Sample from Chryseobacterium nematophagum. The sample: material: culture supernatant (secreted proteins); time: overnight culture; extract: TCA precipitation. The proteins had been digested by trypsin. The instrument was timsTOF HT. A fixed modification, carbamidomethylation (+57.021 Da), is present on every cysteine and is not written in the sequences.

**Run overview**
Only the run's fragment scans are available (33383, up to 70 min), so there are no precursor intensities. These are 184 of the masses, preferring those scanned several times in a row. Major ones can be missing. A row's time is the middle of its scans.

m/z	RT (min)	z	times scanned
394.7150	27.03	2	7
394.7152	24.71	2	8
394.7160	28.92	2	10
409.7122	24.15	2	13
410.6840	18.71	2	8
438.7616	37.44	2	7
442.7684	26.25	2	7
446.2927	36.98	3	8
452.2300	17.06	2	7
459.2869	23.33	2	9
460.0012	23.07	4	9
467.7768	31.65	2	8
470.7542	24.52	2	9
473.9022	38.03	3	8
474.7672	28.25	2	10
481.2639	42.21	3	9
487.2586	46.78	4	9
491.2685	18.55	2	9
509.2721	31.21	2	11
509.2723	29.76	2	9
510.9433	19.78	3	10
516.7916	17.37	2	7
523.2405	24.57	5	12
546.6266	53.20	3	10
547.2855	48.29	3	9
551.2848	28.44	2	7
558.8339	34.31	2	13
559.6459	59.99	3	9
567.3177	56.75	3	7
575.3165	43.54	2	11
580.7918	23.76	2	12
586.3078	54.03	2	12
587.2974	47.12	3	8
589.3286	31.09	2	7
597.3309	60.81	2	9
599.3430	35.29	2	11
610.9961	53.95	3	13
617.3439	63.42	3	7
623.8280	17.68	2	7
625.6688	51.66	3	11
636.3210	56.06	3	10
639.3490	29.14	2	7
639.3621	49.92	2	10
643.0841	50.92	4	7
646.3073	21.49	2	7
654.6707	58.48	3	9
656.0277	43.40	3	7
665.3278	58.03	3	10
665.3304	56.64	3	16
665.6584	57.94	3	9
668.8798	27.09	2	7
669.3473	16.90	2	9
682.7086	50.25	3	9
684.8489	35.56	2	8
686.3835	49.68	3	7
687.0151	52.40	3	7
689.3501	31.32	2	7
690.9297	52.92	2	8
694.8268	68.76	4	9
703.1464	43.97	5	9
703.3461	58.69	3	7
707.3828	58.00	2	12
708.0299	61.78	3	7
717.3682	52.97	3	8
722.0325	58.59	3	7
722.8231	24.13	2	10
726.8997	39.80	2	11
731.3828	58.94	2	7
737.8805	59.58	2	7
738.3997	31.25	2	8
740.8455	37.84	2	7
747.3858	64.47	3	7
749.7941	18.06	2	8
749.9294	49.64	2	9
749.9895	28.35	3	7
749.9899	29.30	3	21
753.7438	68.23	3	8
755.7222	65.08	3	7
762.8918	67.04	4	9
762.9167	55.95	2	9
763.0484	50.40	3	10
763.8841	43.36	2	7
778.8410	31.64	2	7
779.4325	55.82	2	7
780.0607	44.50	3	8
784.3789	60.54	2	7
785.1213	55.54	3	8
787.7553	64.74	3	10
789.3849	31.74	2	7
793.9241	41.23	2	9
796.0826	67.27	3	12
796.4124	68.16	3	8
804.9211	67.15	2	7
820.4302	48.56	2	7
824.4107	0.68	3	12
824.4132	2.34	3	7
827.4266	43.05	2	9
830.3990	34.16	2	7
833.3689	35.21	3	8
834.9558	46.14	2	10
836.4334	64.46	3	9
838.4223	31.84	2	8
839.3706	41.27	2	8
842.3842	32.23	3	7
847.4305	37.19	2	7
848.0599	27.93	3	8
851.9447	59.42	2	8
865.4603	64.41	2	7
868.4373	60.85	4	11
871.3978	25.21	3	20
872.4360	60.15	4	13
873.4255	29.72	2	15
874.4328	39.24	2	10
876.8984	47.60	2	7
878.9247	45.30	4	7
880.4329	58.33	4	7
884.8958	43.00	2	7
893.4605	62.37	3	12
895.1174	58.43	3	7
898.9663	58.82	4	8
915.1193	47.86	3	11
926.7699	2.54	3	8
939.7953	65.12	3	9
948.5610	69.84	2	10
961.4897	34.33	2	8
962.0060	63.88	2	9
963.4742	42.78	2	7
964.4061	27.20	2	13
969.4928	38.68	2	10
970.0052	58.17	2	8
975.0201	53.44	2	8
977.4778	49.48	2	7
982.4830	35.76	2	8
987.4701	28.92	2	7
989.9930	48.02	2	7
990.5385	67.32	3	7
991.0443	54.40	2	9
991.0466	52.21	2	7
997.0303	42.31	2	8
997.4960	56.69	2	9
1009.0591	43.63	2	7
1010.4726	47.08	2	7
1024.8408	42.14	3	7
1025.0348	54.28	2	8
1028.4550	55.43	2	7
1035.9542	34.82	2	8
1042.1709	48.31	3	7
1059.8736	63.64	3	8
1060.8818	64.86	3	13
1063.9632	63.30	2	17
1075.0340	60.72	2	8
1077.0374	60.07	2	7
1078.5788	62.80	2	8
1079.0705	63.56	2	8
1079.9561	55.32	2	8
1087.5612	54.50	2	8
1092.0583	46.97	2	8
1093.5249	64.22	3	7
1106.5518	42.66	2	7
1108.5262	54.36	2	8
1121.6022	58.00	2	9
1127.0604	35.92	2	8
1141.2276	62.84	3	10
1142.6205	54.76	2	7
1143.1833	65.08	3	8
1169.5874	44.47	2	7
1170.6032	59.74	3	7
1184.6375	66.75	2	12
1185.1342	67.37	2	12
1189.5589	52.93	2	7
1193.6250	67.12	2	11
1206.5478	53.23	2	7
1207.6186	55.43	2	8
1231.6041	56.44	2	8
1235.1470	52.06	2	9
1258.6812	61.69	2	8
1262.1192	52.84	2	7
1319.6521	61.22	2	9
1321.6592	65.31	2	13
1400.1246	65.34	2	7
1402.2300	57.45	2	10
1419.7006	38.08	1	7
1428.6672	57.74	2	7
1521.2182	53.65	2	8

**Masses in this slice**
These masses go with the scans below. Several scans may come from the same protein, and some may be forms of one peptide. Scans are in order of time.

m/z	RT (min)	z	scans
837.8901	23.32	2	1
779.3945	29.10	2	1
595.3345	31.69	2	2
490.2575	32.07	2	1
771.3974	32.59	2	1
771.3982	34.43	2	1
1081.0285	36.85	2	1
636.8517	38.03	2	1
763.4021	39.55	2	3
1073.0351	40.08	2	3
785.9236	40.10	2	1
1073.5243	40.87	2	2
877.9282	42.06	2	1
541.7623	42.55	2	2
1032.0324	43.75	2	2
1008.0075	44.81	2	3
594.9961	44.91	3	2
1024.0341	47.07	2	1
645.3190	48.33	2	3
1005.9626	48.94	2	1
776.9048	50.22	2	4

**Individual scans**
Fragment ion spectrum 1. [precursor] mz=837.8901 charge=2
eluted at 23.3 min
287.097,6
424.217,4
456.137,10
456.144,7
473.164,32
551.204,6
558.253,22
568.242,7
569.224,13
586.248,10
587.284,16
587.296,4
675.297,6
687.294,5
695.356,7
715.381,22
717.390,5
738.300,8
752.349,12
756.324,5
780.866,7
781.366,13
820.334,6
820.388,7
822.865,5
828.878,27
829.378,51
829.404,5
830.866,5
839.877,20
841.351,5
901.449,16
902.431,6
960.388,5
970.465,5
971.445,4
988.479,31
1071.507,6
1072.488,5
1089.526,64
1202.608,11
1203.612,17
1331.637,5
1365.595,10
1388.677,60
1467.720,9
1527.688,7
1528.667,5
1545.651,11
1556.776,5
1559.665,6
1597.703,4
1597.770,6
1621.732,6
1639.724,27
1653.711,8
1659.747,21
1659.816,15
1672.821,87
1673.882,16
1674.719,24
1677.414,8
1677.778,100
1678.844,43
Assignments:
b3 287.10
y3 424.22
b5-NH3 456.14
b5 473.16
a6 558.25
b6-H2O 568.24
b6-NH3 569.22
b6 586.25
y4 587.28
b7 687.29
y5 715.38
y13 2+ 752.35
b8-H2O 756.32
y14 2+ 780.87
y14 2+ isotope 781.37
parent-H2O 2+ 828.88
parent-NH3 2+ 829.38
y7 901.45
b10 960.39
y8-H2O 970.47
y8-NH3 971.45
y8 988.48
y9-H2O 1071.51
y9-NH3 1072.49
y9 1089.53
y10 1202.61
y11 1331.64
b13 1365.60
y12 1388.68
b14 1528.67
Peptide matches:
1. NGDGEITSADKYNYK (0.99)
From: SusC/RagA family TonB-linked outer membrane protein (D1632_09145, A0A3M7LE51)

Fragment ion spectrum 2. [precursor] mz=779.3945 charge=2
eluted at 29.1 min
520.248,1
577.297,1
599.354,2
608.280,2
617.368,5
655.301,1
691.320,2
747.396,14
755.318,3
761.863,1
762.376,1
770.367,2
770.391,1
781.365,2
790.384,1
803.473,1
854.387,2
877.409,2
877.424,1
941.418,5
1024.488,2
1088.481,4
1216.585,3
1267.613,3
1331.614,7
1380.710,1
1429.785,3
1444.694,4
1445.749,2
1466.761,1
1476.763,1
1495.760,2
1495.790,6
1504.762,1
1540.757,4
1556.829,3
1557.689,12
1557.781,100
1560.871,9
Assignments:
b5-H2O 599.35
y5 608.28
b5 617.37
y6-CH4SO 691.32
parent-CH4SO 2+ 747.40
y6 755.32
parent-H2O 2+ 770.39
y7-CH4SO 790.38
b7 803.47
y7 854.39
y8-CH4SO 877.42
y8 941.42
y9-CH4SO 1024.49
y9 1088.48
y10 1216.59
y11-CH4SO 1267.61
y11 1331.61
y12 1444.69
parent 1557.78
Peptide matches:
1. ILDKFSVM[Oxidation]SQAM[Oxidation]R (0.99)
From: Alkyl hydroperoxide reductase (D1632_09665, A0A3M7LCQ6)

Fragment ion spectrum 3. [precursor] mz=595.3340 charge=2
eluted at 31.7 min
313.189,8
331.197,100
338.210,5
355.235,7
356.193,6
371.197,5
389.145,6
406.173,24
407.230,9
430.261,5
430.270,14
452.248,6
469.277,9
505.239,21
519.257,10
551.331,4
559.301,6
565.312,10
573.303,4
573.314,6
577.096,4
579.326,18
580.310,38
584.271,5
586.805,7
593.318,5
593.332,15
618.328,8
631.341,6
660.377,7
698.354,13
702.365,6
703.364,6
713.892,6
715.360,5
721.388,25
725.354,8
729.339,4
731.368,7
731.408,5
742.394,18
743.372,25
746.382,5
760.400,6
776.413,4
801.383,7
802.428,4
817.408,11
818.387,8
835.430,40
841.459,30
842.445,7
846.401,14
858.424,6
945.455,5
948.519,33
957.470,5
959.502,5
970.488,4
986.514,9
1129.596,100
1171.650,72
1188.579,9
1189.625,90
Assignments:
y3-H2O 313.19
y3 331.20
b3-NH3 338.21
b3 355.24
INQ internal 356.19
NQY internal 406.17
y4 430.27
b4-NH3 452.25
b4 469.28
NQYV internal 505.24
INQY internal 519.26
b5-H2O 579.33
b5-NH3 580.31
y5 593.33
y6 721.39
b6-H2O 742.39
b6-NH3 743.37
b6 760.40
y7 835.43
b7-H2O 841.46
b7-NH3 842.45
y8 948.52
Peptide matches:
1. QLINQYVPSK (0.99)
From: SusC/RagA family TonB-linked outer membrane protein (D1632_09145, A0A3M7LE51)

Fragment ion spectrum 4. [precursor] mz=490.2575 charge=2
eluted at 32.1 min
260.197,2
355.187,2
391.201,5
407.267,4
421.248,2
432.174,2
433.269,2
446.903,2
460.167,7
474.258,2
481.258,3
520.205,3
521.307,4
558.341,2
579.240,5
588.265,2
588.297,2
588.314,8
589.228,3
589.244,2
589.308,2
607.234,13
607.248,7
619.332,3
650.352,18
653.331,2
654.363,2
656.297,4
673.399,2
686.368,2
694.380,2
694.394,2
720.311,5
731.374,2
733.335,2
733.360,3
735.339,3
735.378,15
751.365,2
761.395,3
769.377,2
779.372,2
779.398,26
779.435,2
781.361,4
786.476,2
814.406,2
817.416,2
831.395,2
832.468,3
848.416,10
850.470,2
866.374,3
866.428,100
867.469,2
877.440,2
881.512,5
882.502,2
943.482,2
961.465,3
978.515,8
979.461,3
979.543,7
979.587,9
Assignments:
y2 260.20
y3 407.27
SEEN internal 460.17
parent-H2O 2+ 481.26
EENF internal 520.21
y4 521.31
y5 650.35
b6 720.31
y6-H2O 761.40
y6 779.40
y7-H2O 848.42
y7 866.43
Peptide matches:
1. ISEENFLK (0.99)
From: SusC/RagA family TonB-linked outer membrane protein (D1632_09145, A0A3M7LE51)

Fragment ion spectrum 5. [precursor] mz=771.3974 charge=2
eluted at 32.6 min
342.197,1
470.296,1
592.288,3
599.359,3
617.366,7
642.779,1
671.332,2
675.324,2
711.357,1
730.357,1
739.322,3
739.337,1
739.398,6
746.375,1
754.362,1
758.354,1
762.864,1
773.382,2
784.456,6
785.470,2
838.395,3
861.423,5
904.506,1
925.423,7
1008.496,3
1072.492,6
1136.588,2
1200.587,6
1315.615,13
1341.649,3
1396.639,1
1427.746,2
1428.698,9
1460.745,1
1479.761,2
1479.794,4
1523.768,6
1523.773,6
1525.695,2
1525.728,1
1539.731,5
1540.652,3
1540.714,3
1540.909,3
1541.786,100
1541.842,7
Relative to scan 2, this peptide measures about 15.99 Da lighter. The peaks in common include that scan's b5. Shifted by that mass: that scan's y5 to 592.29, y6 to 739.32, y7 to 838.40, y8 to 925.42, y9 to 1072.49.
Assignments:
b4 470.30
y5 592.29
b5-H2O 599.36
b5 617.37
y6-CH4SO 675.32
y6 739.32
parent-CH4SO 2+ 739.40
y7 838.40
y8-CH4SO 861.42
y8 925.42
y9-CH4SO 1008.50
y9 1072.49
y10-CH4SO 1136.59
y10 1200.59
y11 1315.62
y12 1428.70
parent 1541.79
Peptide matches:
1. ILDKFSVM[Oxidation]SQAMR (0.98)
From: Alkyl hydroperoxide reductase (D1632_09665, A0A3M7LCQ6)

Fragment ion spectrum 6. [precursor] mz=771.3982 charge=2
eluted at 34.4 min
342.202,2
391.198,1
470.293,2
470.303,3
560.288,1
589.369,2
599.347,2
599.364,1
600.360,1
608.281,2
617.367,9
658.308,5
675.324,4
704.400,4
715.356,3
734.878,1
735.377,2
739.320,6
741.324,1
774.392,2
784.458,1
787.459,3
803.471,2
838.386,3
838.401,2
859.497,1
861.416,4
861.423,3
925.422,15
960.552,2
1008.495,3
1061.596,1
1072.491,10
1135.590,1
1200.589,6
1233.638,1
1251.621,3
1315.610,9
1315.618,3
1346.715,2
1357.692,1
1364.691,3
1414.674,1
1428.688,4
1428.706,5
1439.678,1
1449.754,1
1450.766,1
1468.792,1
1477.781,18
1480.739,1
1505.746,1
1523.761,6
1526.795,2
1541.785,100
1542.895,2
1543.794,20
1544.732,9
Same precursor as scan 5, but 2 min later. A modification may sit on another residue here, which would move the fragments between the two sites. The peaks in common include that scan's b5, y6, y7, y8, y9, y10, y11 and y12.
Assignments:
b3 342.20
DKF internal 391.20
b4 470.29
a5 589.37
b5-H2O 599.35
y5 608.28
b5 617.37
y11 2+ 658.31
b12-H2O 2+ 675.32
b6 704.40
y6 739.32
y7-CH4SO 774.39
b7 803.47
y7 838.39
y8-CH4SO 861.42
y8 925.42
y9-CH4SO 1008.50
y9 1072.49
y10 1200.59
y11-CH4SO 1251.62
y11 1315.61
y12-CH4SO 1364.69
y12 1428.71
parent 1541.79
Peptide matches:
1. ILDKFSVMSQAM[Oxidation]R (0.90)
2. ILDKFSVM[Oxidation]SQAMR (0.05)
Same sequence; the site is what is uncertain.
From: Alkyl hydroperoxide reductase (D1632_09665, A0A3M7LCQ6)

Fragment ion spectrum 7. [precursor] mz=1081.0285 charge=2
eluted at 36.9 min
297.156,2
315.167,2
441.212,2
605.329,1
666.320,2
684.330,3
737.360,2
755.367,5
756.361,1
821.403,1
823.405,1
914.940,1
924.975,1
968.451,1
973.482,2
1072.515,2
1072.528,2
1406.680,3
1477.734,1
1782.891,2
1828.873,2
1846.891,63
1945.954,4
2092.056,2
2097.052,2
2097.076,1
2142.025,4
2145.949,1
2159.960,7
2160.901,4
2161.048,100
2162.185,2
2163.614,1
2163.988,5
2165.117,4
Assignments:
b3-H2O 297.16
b3 315.17
PGSQA internal 441.21
y6 605.33
b7-H2O 666.32
b7 684.33
b8-H2O 737.36
b8 755.37
y8 821.40
y18-H2O 2+ 914.94
y19 2+ 973.48
parent-NH3 2+ 1072.52
y13 1406.68
y14 1477.73
y18-CH4SO 1782.89
y18-H2O 1828.87
y18 1846.89
y19 1945.95
parent 2161.05
Peptide matches:
1. NTVPGSQAPDLM[Oxidation]ITDSNGSIK (0.90)
From: Alkyl hydroperoxide reductase (D1632_09665, A0A3M7LCQ6)

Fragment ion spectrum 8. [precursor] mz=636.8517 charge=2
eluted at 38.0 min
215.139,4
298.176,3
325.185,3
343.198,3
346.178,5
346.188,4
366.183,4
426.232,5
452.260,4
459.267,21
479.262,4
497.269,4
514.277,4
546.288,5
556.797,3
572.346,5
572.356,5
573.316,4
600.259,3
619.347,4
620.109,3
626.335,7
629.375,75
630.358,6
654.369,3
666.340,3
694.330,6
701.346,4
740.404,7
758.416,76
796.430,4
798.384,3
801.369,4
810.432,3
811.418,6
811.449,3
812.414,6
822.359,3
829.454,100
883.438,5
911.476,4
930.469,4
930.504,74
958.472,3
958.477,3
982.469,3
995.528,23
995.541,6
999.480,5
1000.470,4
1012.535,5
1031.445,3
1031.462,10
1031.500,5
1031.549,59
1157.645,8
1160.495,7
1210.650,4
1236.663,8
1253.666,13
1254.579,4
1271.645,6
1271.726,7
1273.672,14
Assignments:
IT internal 215.14
b4-H2O 325.19
b4 343.20
y3 346.19
b5-H2O 426.23
y4 459.27
b6-H2O 497.27
y5 572.36
y6 629.38
b8 701.35
y7-H2O 740.40
y7 758.42
b9-H2O 796.43
y8-H2O 811.45
y8 829.45
y9 930.50
y10 1031.55
Peptide matches:
1. GAITTAEGLINGR (0.99)
From: SusC/RagA family TonB-linked outer membrane protein (D1632_09145, A0A3M7LE51)

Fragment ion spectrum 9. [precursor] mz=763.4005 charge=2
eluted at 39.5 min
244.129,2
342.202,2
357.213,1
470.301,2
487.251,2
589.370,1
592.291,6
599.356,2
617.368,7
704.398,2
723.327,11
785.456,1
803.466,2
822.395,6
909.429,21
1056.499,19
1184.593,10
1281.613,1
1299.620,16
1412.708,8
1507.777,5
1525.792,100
Relative to scan 5, the neutral mass is about 15.99 Da lighter. The peaks in common include that scan's b4, b5 and y5. Shifted by that mass: that scan's y6 to 723.33, y7 to 822.40, y8 to 909.43, y9 to 1056.50, y10 to 1184.59.
Assignments:
DK internal 244.13
b3 342.20
LDK internal 357.21
b4 470.30
a5 589.37
y5 592.29
b5-H2O 599.36
b5 617.37
b6 704.40
y6 723.33
b7-H2O 785.46
b7 803.47
y7 822.40
y8 909.43
y9 1056.50
y10 1184.59
y11-H2O 1281.61
y11 1299.62
y12 1412.71
parent 1525.79
Peptide matches:
1. ILDKFSVMSQAMR (0.99)
From: Alkyl hydroperoxide reductase (D1632_09665, A0A3M7LCQ6)

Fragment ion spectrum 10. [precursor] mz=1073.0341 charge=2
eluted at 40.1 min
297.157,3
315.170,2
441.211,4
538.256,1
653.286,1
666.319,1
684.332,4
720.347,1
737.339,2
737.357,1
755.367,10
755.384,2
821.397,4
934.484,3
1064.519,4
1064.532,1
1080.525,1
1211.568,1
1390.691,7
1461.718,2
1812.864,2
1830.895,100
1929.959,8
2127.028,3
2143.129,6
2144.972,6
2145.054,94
Against scan 7, the neutral mass is about 15.99 Da lighter. Shared peaks include that scan's b3, b7, b8 and y8. Shifted by that mass: that scan's y13 to 1390.69, y14 to 1461.72, y18 to 1830.90, y19 to 1929.96.
Assignments:
b3-H2O 297.16
b3 315.17
PGSQA internal 441.21
b6-H2O 538.26
b7-H2O 666.32
b7 684.33
y7 720.35
b8-H2O 737.36
b8 755.37
y8 821.40
y9 934.48
parent-NH3 2+ 1064.52
b11 1080.53
b12 1211.57
y13 1390.69
y14 1461.72
y18-H2O 1812.86
y18 1830.90
y19 1929.96
parent 2145.05
Peptide matches:
1. NTVPGSQAPDLMITDSNGSIK (0.90)
From: Alkyl hydroperoxide reductase (D1632_09665, A0A3M7LCQ6)

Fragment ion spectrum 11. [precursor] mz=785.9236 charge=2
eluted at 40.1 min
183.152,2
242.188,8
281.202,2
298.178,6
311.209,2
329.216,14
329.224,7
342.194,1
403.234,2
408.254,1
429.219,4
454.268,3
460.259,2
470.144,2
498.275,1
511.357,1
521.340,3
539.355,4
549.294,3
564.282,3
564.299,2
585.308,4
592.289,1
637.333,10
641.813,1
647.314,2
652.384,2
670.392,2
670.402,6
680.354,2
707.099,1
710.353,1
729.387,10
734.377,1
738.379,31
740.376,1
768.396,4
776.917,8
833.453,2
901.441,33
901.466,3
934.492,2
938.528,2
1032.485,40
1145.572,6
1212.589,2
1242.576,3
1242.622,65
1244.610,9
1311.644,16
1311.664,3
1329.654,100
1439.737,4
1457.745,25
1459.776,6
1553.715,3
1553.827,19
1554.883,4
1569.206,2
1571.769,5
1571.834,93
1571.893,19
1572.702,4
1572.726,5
Assignments:
b2 242.19
SPI internal 298.18
b3-H2O 311.21
b3 329.22
y3 403.23
b4-H2O 408.25
SPIM internal 429.22
a5 511.36
b5-H2O 521.34
b5 539.36
y9-H2O 2+ 564.28
y5 637.33
b6-H2O 652.38
b6 670.39
y12 2+ 729.39
y6 738.38
parent-H2O 2+ 776.92
b7 833.45
y7 901.44
b8 934.49
y8 1032.49
y9 1145.57
y10 1242.62
y11-H2O 1311.64
y11 1329.65
y12-H2O 1439.74
y12 1457.75
Peptide matches:
1. LKSPIMYTSFVER (0.99)
From: Alkyl hydroperoxide reductase (D1632_09665, A0A3M7LCQ6)

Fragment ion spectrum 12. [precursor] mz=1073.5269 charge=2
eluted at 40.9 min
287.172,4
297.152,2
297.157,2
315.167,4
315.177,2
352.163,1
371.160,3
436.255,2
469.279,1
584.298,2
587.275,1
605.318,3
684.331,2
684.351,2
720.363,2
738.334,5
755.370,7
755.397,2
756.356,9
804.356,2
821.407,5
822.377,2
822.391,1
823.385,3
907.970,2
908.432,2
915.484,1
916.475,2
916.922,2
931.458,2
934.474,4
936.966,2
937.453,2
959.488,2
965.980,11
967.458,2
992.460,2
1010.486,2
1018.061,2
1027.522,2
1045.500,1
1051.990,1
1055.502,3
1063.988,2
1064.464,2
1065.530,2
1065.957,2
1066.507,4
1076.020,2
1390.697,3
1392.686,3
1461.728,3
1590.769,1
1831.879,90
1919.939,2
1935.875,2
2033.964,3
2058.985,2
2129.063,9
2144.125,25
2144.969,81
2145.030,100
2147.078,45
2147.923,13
Against scan 10, the neutral mass is about 0.99 Da heavier. Shared peaks include scan 10's b3, y7, y8, y13 and y14. Moved by the same mass: scan 10's b8 to 756.36, y18 to 1831.88.
Assignments:
a3 287.17
b3-H2O 297.16
b3 315.17
PGSQ[Deamidated] internal 371.16
y7 720.36
b8-H2O 738.33
b8 756.36
y8 821.41
y9-H2O 916.48
y19 2+ 965.98
y10 1065.53
y13 1390.70
y14 1461.73
y15 1590.77
y18 1831.88
Peptide matches:
1. NTVPGSQ[Deamidated]APDLMITDSNGSIK (0.95)
From: Alkyl hydroperoxide reductase (D1632_09665, A0A3M7LCQ6)

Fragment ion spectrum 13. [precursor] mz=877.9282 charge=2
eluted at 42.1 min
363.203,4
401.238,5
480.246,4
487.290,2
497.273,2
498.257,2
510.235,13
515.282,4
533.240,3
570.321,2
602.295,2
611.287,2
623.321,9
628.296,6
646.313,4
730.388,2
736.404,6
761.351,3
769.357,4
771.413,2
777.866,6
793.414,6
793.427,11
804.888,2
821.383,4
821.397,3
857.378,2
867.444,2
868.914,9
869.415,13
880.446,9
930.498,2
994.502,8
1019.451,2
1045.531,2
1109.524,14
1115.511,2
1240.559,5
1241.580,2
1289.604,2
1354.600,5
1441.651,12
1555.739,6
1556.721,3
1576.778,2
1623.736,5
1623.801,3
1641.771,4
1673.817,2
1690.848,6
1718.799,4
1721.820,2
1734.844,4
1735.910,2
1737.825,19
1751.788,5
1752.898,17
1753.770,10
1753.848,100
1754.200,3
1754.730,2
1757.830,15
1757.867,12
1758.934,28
Assignments:
y3 363.20
b4 401.24
a5 487.29
b5-H2O 497.27
b5-NH3 498.26
y4 510.24
b5 515.28
y5 623.32
b6 646.31
y6 736.40
b7 761.35
y14-NH3 2+ 769.36
y14 2+ 777.87
y7 793.43
y15 2+ 821.38
b8-H2O 857.38
parent-H2O 2+ 868.91
parent-NH3 2+ 869.42
y8 880.45
y9-CH4SO 930.50
y9 994.50
b10 1019.45
y10-CH4SO 1045.53
y10 1109.52
b11-NH3 1115.51
y11 1240.56
y12 1354.60
y13 1441.65
y15-H2O 1623.74
y15 1641.77
Peptide matches:
1. LSLSNMDNSGLLM[Oxidation]TSR (0.99)
From: SusC/RagA family TonB-linked outer membrane protein (D1632_09145, A0A3M7LE51)

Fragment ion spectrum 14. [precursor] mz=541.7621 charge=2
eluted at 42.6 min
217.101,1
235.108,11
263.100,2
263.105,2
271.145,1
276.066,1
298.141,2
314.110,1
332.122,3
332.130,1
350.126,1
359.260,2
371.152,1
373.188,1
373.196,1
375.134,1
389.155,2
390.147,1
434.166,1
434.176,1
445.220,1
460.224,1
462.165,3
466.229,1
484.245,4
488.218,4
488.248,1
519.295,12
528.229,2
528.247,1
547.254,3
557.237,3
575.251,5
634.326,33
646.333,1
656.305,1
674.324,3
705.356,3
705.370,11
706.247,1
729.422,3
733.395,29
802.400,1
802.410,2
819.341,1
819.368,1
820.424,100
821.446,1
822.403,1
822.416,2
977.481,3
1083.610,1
Assignments:
a2 235.11
b2 263.11
DC internal 276.07
b3-H2O 332.12
y3 359.26
CLV internal 373.19
VDC internal 375.13
SVDC internal 462.17
y8 2+ 484.25
VDCL internal 488.22
y4 519.30
y5 634.33
b6-H2O 706.25
y6 733.40
y7-H2O 802.41
b7-H2O 819.34
y7 820.42
Peptide matches:
1. DFSVDCLVK (0.99)
From: Alkyl hydroperoxide reductase (D1632_09665, A0A3M7LCQ6)

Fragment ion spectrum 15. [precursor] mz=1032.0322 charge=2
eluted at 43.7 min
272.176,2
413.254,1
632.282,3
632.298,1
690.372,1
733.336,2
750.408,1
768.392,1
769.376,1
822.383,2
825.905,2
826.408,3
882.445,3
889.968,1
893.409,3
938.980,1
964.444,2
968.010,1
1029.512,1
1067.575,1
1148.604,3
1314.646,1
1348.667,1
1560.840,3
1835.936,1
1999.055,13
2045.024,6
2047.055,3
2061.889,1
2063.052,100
Assignments:
a2 272.18
b3 413.25
b7-H2O 768.39
b7-NH3 769.38
y16 2+ 825.91
y16 2+ isotope 826.41
y17 2+ 882.45
y18 2+ 938.98
b10 1029.51
y11 1148.60
b13 1314.65
y13 1348.67
parent 2063.05
Peptide matches:
1. WLITNSAEGGGLDM[Oxidation]VIDKK (0.90)
From: Alkyl hydroperoxide reductase (D1632_09665, A0A3M7LCQ6)

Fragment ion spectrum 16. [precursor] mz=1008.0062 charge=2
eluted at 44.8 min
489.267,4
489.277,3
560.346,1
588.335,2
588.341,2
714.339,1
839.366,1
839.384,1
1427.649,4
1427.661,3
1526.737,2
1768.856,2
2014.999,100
Assignments:
b4 489.27
a5 560.35
b5 588.34
y12 2+ 714.34
y7 839.37
y12 1427.66
y13 1526.74
y15 1768.86
parent 2015.00
Peptide matches:
1. FVLEVPKEYAPYQ[Deamidated]GMSR (0.80)
2. something unlisted (0.20)
From: Alkyl hydroperoxide reductase (D1632_09665, A0A3M7LCQ6), if the peptide is right

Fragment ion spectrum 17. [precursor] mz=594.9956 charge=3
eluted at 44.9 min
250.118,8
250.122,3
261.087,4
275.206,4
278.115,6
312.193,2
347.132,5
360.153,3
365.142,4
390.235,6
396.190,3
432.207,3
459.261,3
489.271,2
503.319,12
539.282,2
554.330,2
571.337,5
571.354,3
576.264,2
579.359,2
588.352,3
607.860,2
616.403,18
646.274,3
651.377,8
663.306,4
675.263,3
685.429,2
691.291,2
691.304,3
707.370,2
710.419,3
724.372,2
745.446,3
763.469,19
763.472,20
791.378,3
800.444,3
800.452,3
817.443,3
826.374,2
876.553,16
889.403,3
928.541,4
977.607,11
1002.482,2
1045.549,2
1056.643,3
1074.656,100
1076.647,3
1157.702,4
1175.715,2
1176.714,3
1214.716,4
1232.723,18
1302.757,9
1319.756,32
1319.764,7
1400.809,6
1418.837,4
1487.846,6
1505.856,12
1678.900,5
Assignments:
a2 250.12
b2-NH3 261.09
y2 275.21
b2 278.12
PTI internal 312.19
b3-H2O 347.13
b3 365.14
y3 390.24
PTIF internal 459.26
FLLD internal 489.27
y4 503.32
y10 2+ 588.35
y11-H2O 2+ 607.86
y5 616.40
y12-H2O 2+ 651.38
PTIFLL internal 685.43
b7-H2O 691.30
y6 763.47
y7 876.55
b9-H2O 889.40
y8 977.61
b10-H2O 1002.48
y9-H2O 1056.64
y9 1074.66
y10-H2O 1157.70
y10 1175.72
y10 isotope 1176.71
y11-H2O 1214.72
y11 1232.72
y12 1319.76
y13-H2O 1400.81
y13 1418.84
y14-H2O 1487.85
y14 1505.86
Peptide matches:
1. NYSVSGTPTIFLLDKK (0.99)
From: Alkyl hydroperoxide reductase (D1632_09665, A0A3M7LCQ6)

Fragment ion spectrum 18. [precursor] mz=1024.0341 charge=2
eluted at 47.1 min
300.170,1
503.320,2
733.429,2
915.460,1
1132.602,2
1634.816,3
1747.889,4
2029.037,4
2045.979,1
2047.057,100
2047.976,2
Assignments:
b2 300.17
y4 503.32
y6 733.43
b8 915.46
y11 1132.60
y16 1634.82
y17 1747.89
parent 2047.06
Peptide matches:
1. WLITNSAEGGGLDMVIDKK (0.90)
From: Alkyl hydroperoxide reductase (D1632_09665, A0A3M7LCQ6)

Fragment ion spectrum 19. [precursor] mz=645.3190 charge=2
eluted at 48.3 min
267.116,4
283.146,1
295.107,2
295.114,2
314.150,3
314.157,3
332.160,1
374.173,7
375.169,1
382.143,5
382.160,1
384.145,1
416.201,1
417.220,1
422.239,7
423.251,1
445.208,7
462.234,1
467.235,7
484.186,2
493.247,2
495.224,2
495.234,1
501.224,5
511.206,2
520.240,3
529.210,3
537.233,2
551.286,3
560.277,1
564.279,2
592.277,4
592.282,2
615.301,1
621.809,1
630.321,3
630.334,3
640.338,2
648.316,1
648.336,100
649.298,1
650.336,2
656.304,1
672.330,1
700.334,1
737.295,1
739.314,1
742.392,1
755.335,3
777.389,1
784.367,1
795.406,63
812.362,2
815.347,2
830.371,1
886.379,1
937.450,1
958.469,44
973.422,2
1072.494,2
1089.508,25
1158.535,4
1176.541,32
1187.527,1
Assignments:
b3-H2O 314.16
b3 332.16
FPE internal 374.17
SMY internal 382.14
y4 422.24
PEFA internal 445.21
a4 467.24
b4 495.22
SMYF internal 529.21
YFPE internal 537.23
y5 551.29
y6-H2O 630.32
y6 648.34
y7-H2O 777.39
y7 795.41
y8 958.47
y9-NH3 1072.49
y9 1089.51
y10-H2O 1158.54
y10 1176.54
Peptide matches:
1. ISMYFPEFAGK (0.99)
From: Alkyl hydroperoxide reductase (D1632_09665, A0A3M7LCQ6)

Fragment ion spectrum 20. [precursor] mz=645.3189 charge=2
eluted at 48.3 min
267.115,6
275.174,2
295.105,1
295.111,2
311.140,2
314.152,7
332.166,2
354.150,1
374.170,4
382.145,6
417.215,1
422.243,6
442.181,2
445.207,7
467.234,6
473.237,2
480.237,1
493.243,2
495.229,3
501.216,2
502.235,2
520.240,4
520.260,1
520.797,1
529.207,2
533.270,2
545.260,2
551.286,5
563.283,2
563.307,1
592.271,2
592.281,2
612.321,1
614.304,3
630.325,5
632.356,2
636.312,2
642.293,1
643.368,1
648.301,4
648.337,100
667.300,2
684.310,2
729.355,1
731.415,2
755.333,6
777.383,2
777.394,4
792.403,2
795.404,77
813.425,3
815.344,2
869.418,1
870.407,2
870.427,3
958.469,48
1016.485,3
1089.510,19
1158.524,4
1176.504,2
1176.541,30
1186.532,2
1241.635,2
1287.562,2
Same precursor as scan 19 and at about the same time. Shared peaks include that scan's b4, y4, y5, y6, y7, y8, y9 and y10.
Assignments:
MY-CO internal 267.12
y3 275.17
MY internal 295.11
YF internal 311.14
b3-H2O 314.15
b3 332.17
FPE internal 374.17
SMY internal 382.15
y4 422.24
MYF internal 442.18
PEFA internal 445.21
a4 467.23
b4 495.23
PEFAG internal 502.24
y5-H2O 533.27
y9 2+ 545.26
y5 551.29
a5 614.30
y6-H2O 630.33
parent-H2O 2+ 636.31
b5 642.29
y6 648.34
y7-H2O 777.39
y7 795.40
y8 958.47
y9 1089.51
y10-H2O 1158.52
y10 1176.54
Peptide matches:
1. ISMYFPEFAGK (0.99)
From: Alkyl hydroperoxide reductase (D1632_09665, A0A3M7LCQ6)

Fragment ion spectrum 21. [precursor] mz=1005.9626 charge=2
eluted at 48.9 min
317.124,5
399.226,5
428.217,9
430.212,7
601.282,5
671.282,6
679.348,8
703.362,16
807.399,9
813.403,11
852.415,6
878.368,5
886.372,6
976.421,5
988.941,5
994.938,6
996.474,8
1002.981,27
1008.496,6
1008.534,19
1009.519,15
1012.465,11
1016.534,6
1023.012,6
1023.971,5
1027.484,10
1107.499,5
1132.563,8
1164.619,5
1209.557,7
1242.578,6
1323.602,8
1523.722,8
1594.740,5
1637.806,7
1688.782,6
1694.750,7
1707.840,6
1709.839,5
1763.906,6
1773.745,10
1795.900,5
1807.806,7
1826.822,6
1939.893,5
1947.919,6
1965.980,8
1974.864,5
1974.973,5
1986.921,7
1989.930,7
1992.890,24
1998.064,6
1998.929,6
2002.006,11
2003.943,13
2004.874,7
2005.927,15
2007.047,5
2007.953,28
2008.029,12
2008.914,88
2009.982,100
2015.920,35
Assignments:
b3 317.12
b4 430.21
b6 601.28
b7-NH3 671.28
y5 679.35
y6 807.40
b9-NH3 886.37
y9 1209.56
y10 1323.60
y14 1694.75
y15-H2O 1807.81
y16 1939.89
Peptide matches:
1. ANMLGNSNTDWQDEIFR (0.90)
From: SusC/RagA family TonB-linked outer membrane protein (D1632_09145, A0A3M7LE51)

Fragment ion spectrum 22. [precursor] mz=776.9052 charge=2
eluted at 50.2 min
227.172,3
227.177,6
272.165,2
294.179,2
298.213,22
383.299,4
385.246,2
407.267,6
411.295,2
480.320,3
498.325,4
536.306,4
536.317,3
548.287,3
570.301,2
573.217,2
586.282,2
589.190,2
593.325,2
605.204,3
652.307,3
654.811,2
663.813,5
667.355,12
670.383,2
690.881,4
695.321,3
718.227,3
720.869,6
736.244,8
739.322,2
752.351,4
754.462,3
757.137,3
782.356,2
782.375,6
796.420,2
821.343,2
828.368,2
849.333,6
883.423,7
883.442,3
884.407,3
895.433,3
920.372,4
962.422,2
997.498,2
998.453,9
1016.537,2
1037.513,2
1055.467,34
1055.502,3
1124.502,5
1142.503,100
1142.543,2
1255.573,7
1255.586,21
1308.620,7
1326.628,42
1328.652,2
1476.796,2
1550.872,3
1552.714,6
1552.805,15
Assignments:
b2 227.18
y2 294.18
b3 298.21
a4 383.30
IAIS internal 385.25
y3 407.27
b4 411.30
b5-H2O 480.32
b5 498.33
y4 536.31
y12-H2O 2+ 654.81
y12 2+ 663.81
y5 667.36
b7 670.38
y6 782.38
y7 883.42
y8 998.45
y9 1055.47
y10-H2O 1124.50
y10 1142.50
y11 1255.59
y12-H2O 1308.62
y12 1326.63
Peptide matches:
1. IIAISGDTDMEIFK (0.99)
From: Alkyl hydroperoxide reductase (D1632_09665, A0A3M7LCQ6)

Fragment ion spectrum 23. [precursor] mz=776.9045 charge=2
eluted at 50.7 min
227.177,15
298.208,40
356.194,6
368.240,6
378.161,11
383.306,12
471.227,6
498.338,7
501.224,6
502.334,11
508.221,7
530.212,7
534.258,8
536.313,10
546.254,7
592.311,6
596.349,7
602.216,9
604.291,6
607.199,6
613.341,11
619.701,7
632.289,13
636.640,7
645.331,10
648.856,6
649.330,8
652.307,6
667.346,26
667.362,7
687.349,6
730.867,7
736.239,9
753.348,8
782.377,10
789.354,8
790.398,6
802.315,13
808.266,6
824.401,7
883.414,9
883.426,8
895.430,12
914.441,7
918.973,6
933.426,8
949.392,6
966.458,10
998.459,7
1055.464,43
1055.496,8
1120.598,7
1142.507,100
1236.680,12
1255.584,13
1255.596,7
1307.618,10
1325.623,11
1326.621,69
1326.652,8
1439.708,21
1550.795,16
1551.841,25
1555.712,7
Same precursor as scan 22. Shared peaks include that scan's y5, y6, y7, y8, y9, y10, y11 and y12.
Assignments:
b2 227.18
b3 298.21
b5 498.34
y4 536.31
y5-H2O 649.33
y5 667.35
y6 782.38
y7 883.43
y8 998.46
y9 1055.46
y10 1142.51
y11 1255.58
y12 1326.62
y13 1439.71
Peptide matches:
1. IIAISGDTDMEIFK (0.99)
From: Alkyl hydroperoxide reductase (D1632_09665, A0A3M7LCQ6)

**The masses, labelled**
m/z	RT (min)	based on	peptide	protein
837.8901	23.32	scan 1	NGDGEITSADKYNYK	SusC/RagA family TonB-linked outer membrane protein (A0A3M7LE51)
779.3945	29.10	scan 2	ILDKFSVM[Oxidation]SQAM[Oxidation]R	Alkyl hydroperoxide reductase (A0A3M7LCQ6)
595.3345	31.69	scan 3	QLINQYVPSK	SusC/RagA family TonB-linked outer membrane protein (A0A3M7LE51)
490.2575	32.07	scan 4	ISEENFLK	SusC/RagA family TonB-linked outer membrane protein (A0A3M7LE51)
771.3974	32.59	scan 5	ILDKFSVM[Oxidation]SQAMR	Alkyl hydroperoxide reductase (A0A3M7LCQ6)
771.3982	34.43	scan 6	ILDKFSVMSQAM[Oxidation]R (site uncertain)	Alkyl hydroperoxide reductase (A0A3M7LCQ6)
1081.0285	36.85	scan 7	NTVPGSQAPDLM[Oxidation]ITDSNGSIK	Alkyl hydroperoxide reductase (A0A3M7LCQ6)
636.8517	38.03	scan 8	GAITTAEGLINGR	SusC/RagA family TonB-linked outer membrane protein (A0A3M7LE51)
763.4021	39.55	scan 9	ILDKFSVMSQAMR	Alkyl hydroperoxide reductase (A0A3M7LCQ6)
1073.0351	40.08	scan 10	NTVPGSQAPDLMITDSNGSIK	Alkyl hydroperoxide reductase (A0A3M7LCQ6)
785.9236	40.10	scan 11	LKSPIMYTSFVER	Alkyl hydroperoxide reductase (A0A3M7LCQ6)
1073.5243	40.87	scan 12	NTVPGSQ[Deamidated]APDLMITDSNGSIK	Alkyl hydroperoxide reductase (A0A3M7LCQ6)
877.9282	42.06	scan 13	LSLSNMDNSGLLM[Oxidation]TSR	SusC/RagA family TonB-linked outer membrane protein (A0A3M7LE51)
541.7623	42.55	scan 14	DFSVDCLVK	Alkyl hydroperoxide reductase (A0A3M7LCQ6)
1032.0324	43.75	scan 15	WLITNSAEGGGLDM[Oxidation]VIDKK	Alkyl hydroperoxide reductase (A0A3M7LCQ6)
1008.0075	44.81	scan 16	FVLEVPKEYAPYQ[Deamidated]GMSR (uncertain)	Alkyl hydroperoxide reductase (A0A3M7LCQ6), if the peptide is right
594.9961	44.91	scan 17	NYSVSGTPTIFLLDKK	Alkyl hydroperoxide reductase (A0A3M7LCQ6)
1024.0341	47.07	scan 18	WLITNSAEGGGLDMVIDKK	Alkyl hydroperoxide reductase (A0A3M7LCQ6)
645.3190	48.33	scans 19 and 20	ISMYFPEFAGK	Alkyl hydroperoxide reductase (A0A3M7LCQ6)
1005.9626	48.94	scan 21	ANMLGNSNTDWQDEIFR	SusC/RagA family TonB-linked outer membrane protein (A0A3M7LE51)
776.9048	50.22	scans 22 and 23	IIAISGDTDMEIFK	Alkyl hydroperoxide reductase (A0A3M7LCQ6)

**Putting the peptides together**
- Scans 1, 3, 4, 8, 13 and 21: 6 peptides of SusC/RagA family TonB-linked outer membrane protein (D1632_09145, A0A3M7LE51). These scans cover residues 48-60, 176-202, 225-240, 508-515 and 720-734 of its 886 residues.
- Scans 2, 5, 6, 7, 9, 10, 11, 12, 14, 15, 17, 18, 19, 20, 22 and 23: 8 peptides of Alkyl hydroperoxide reductase (D1632_09665, A0A3M7LCQ6). These scans cover residues 25-35, 77-104, 132-144, 261-273, 312-332, 380-393 and 418-433 of its 449 residues. Scan 16 may belong here too.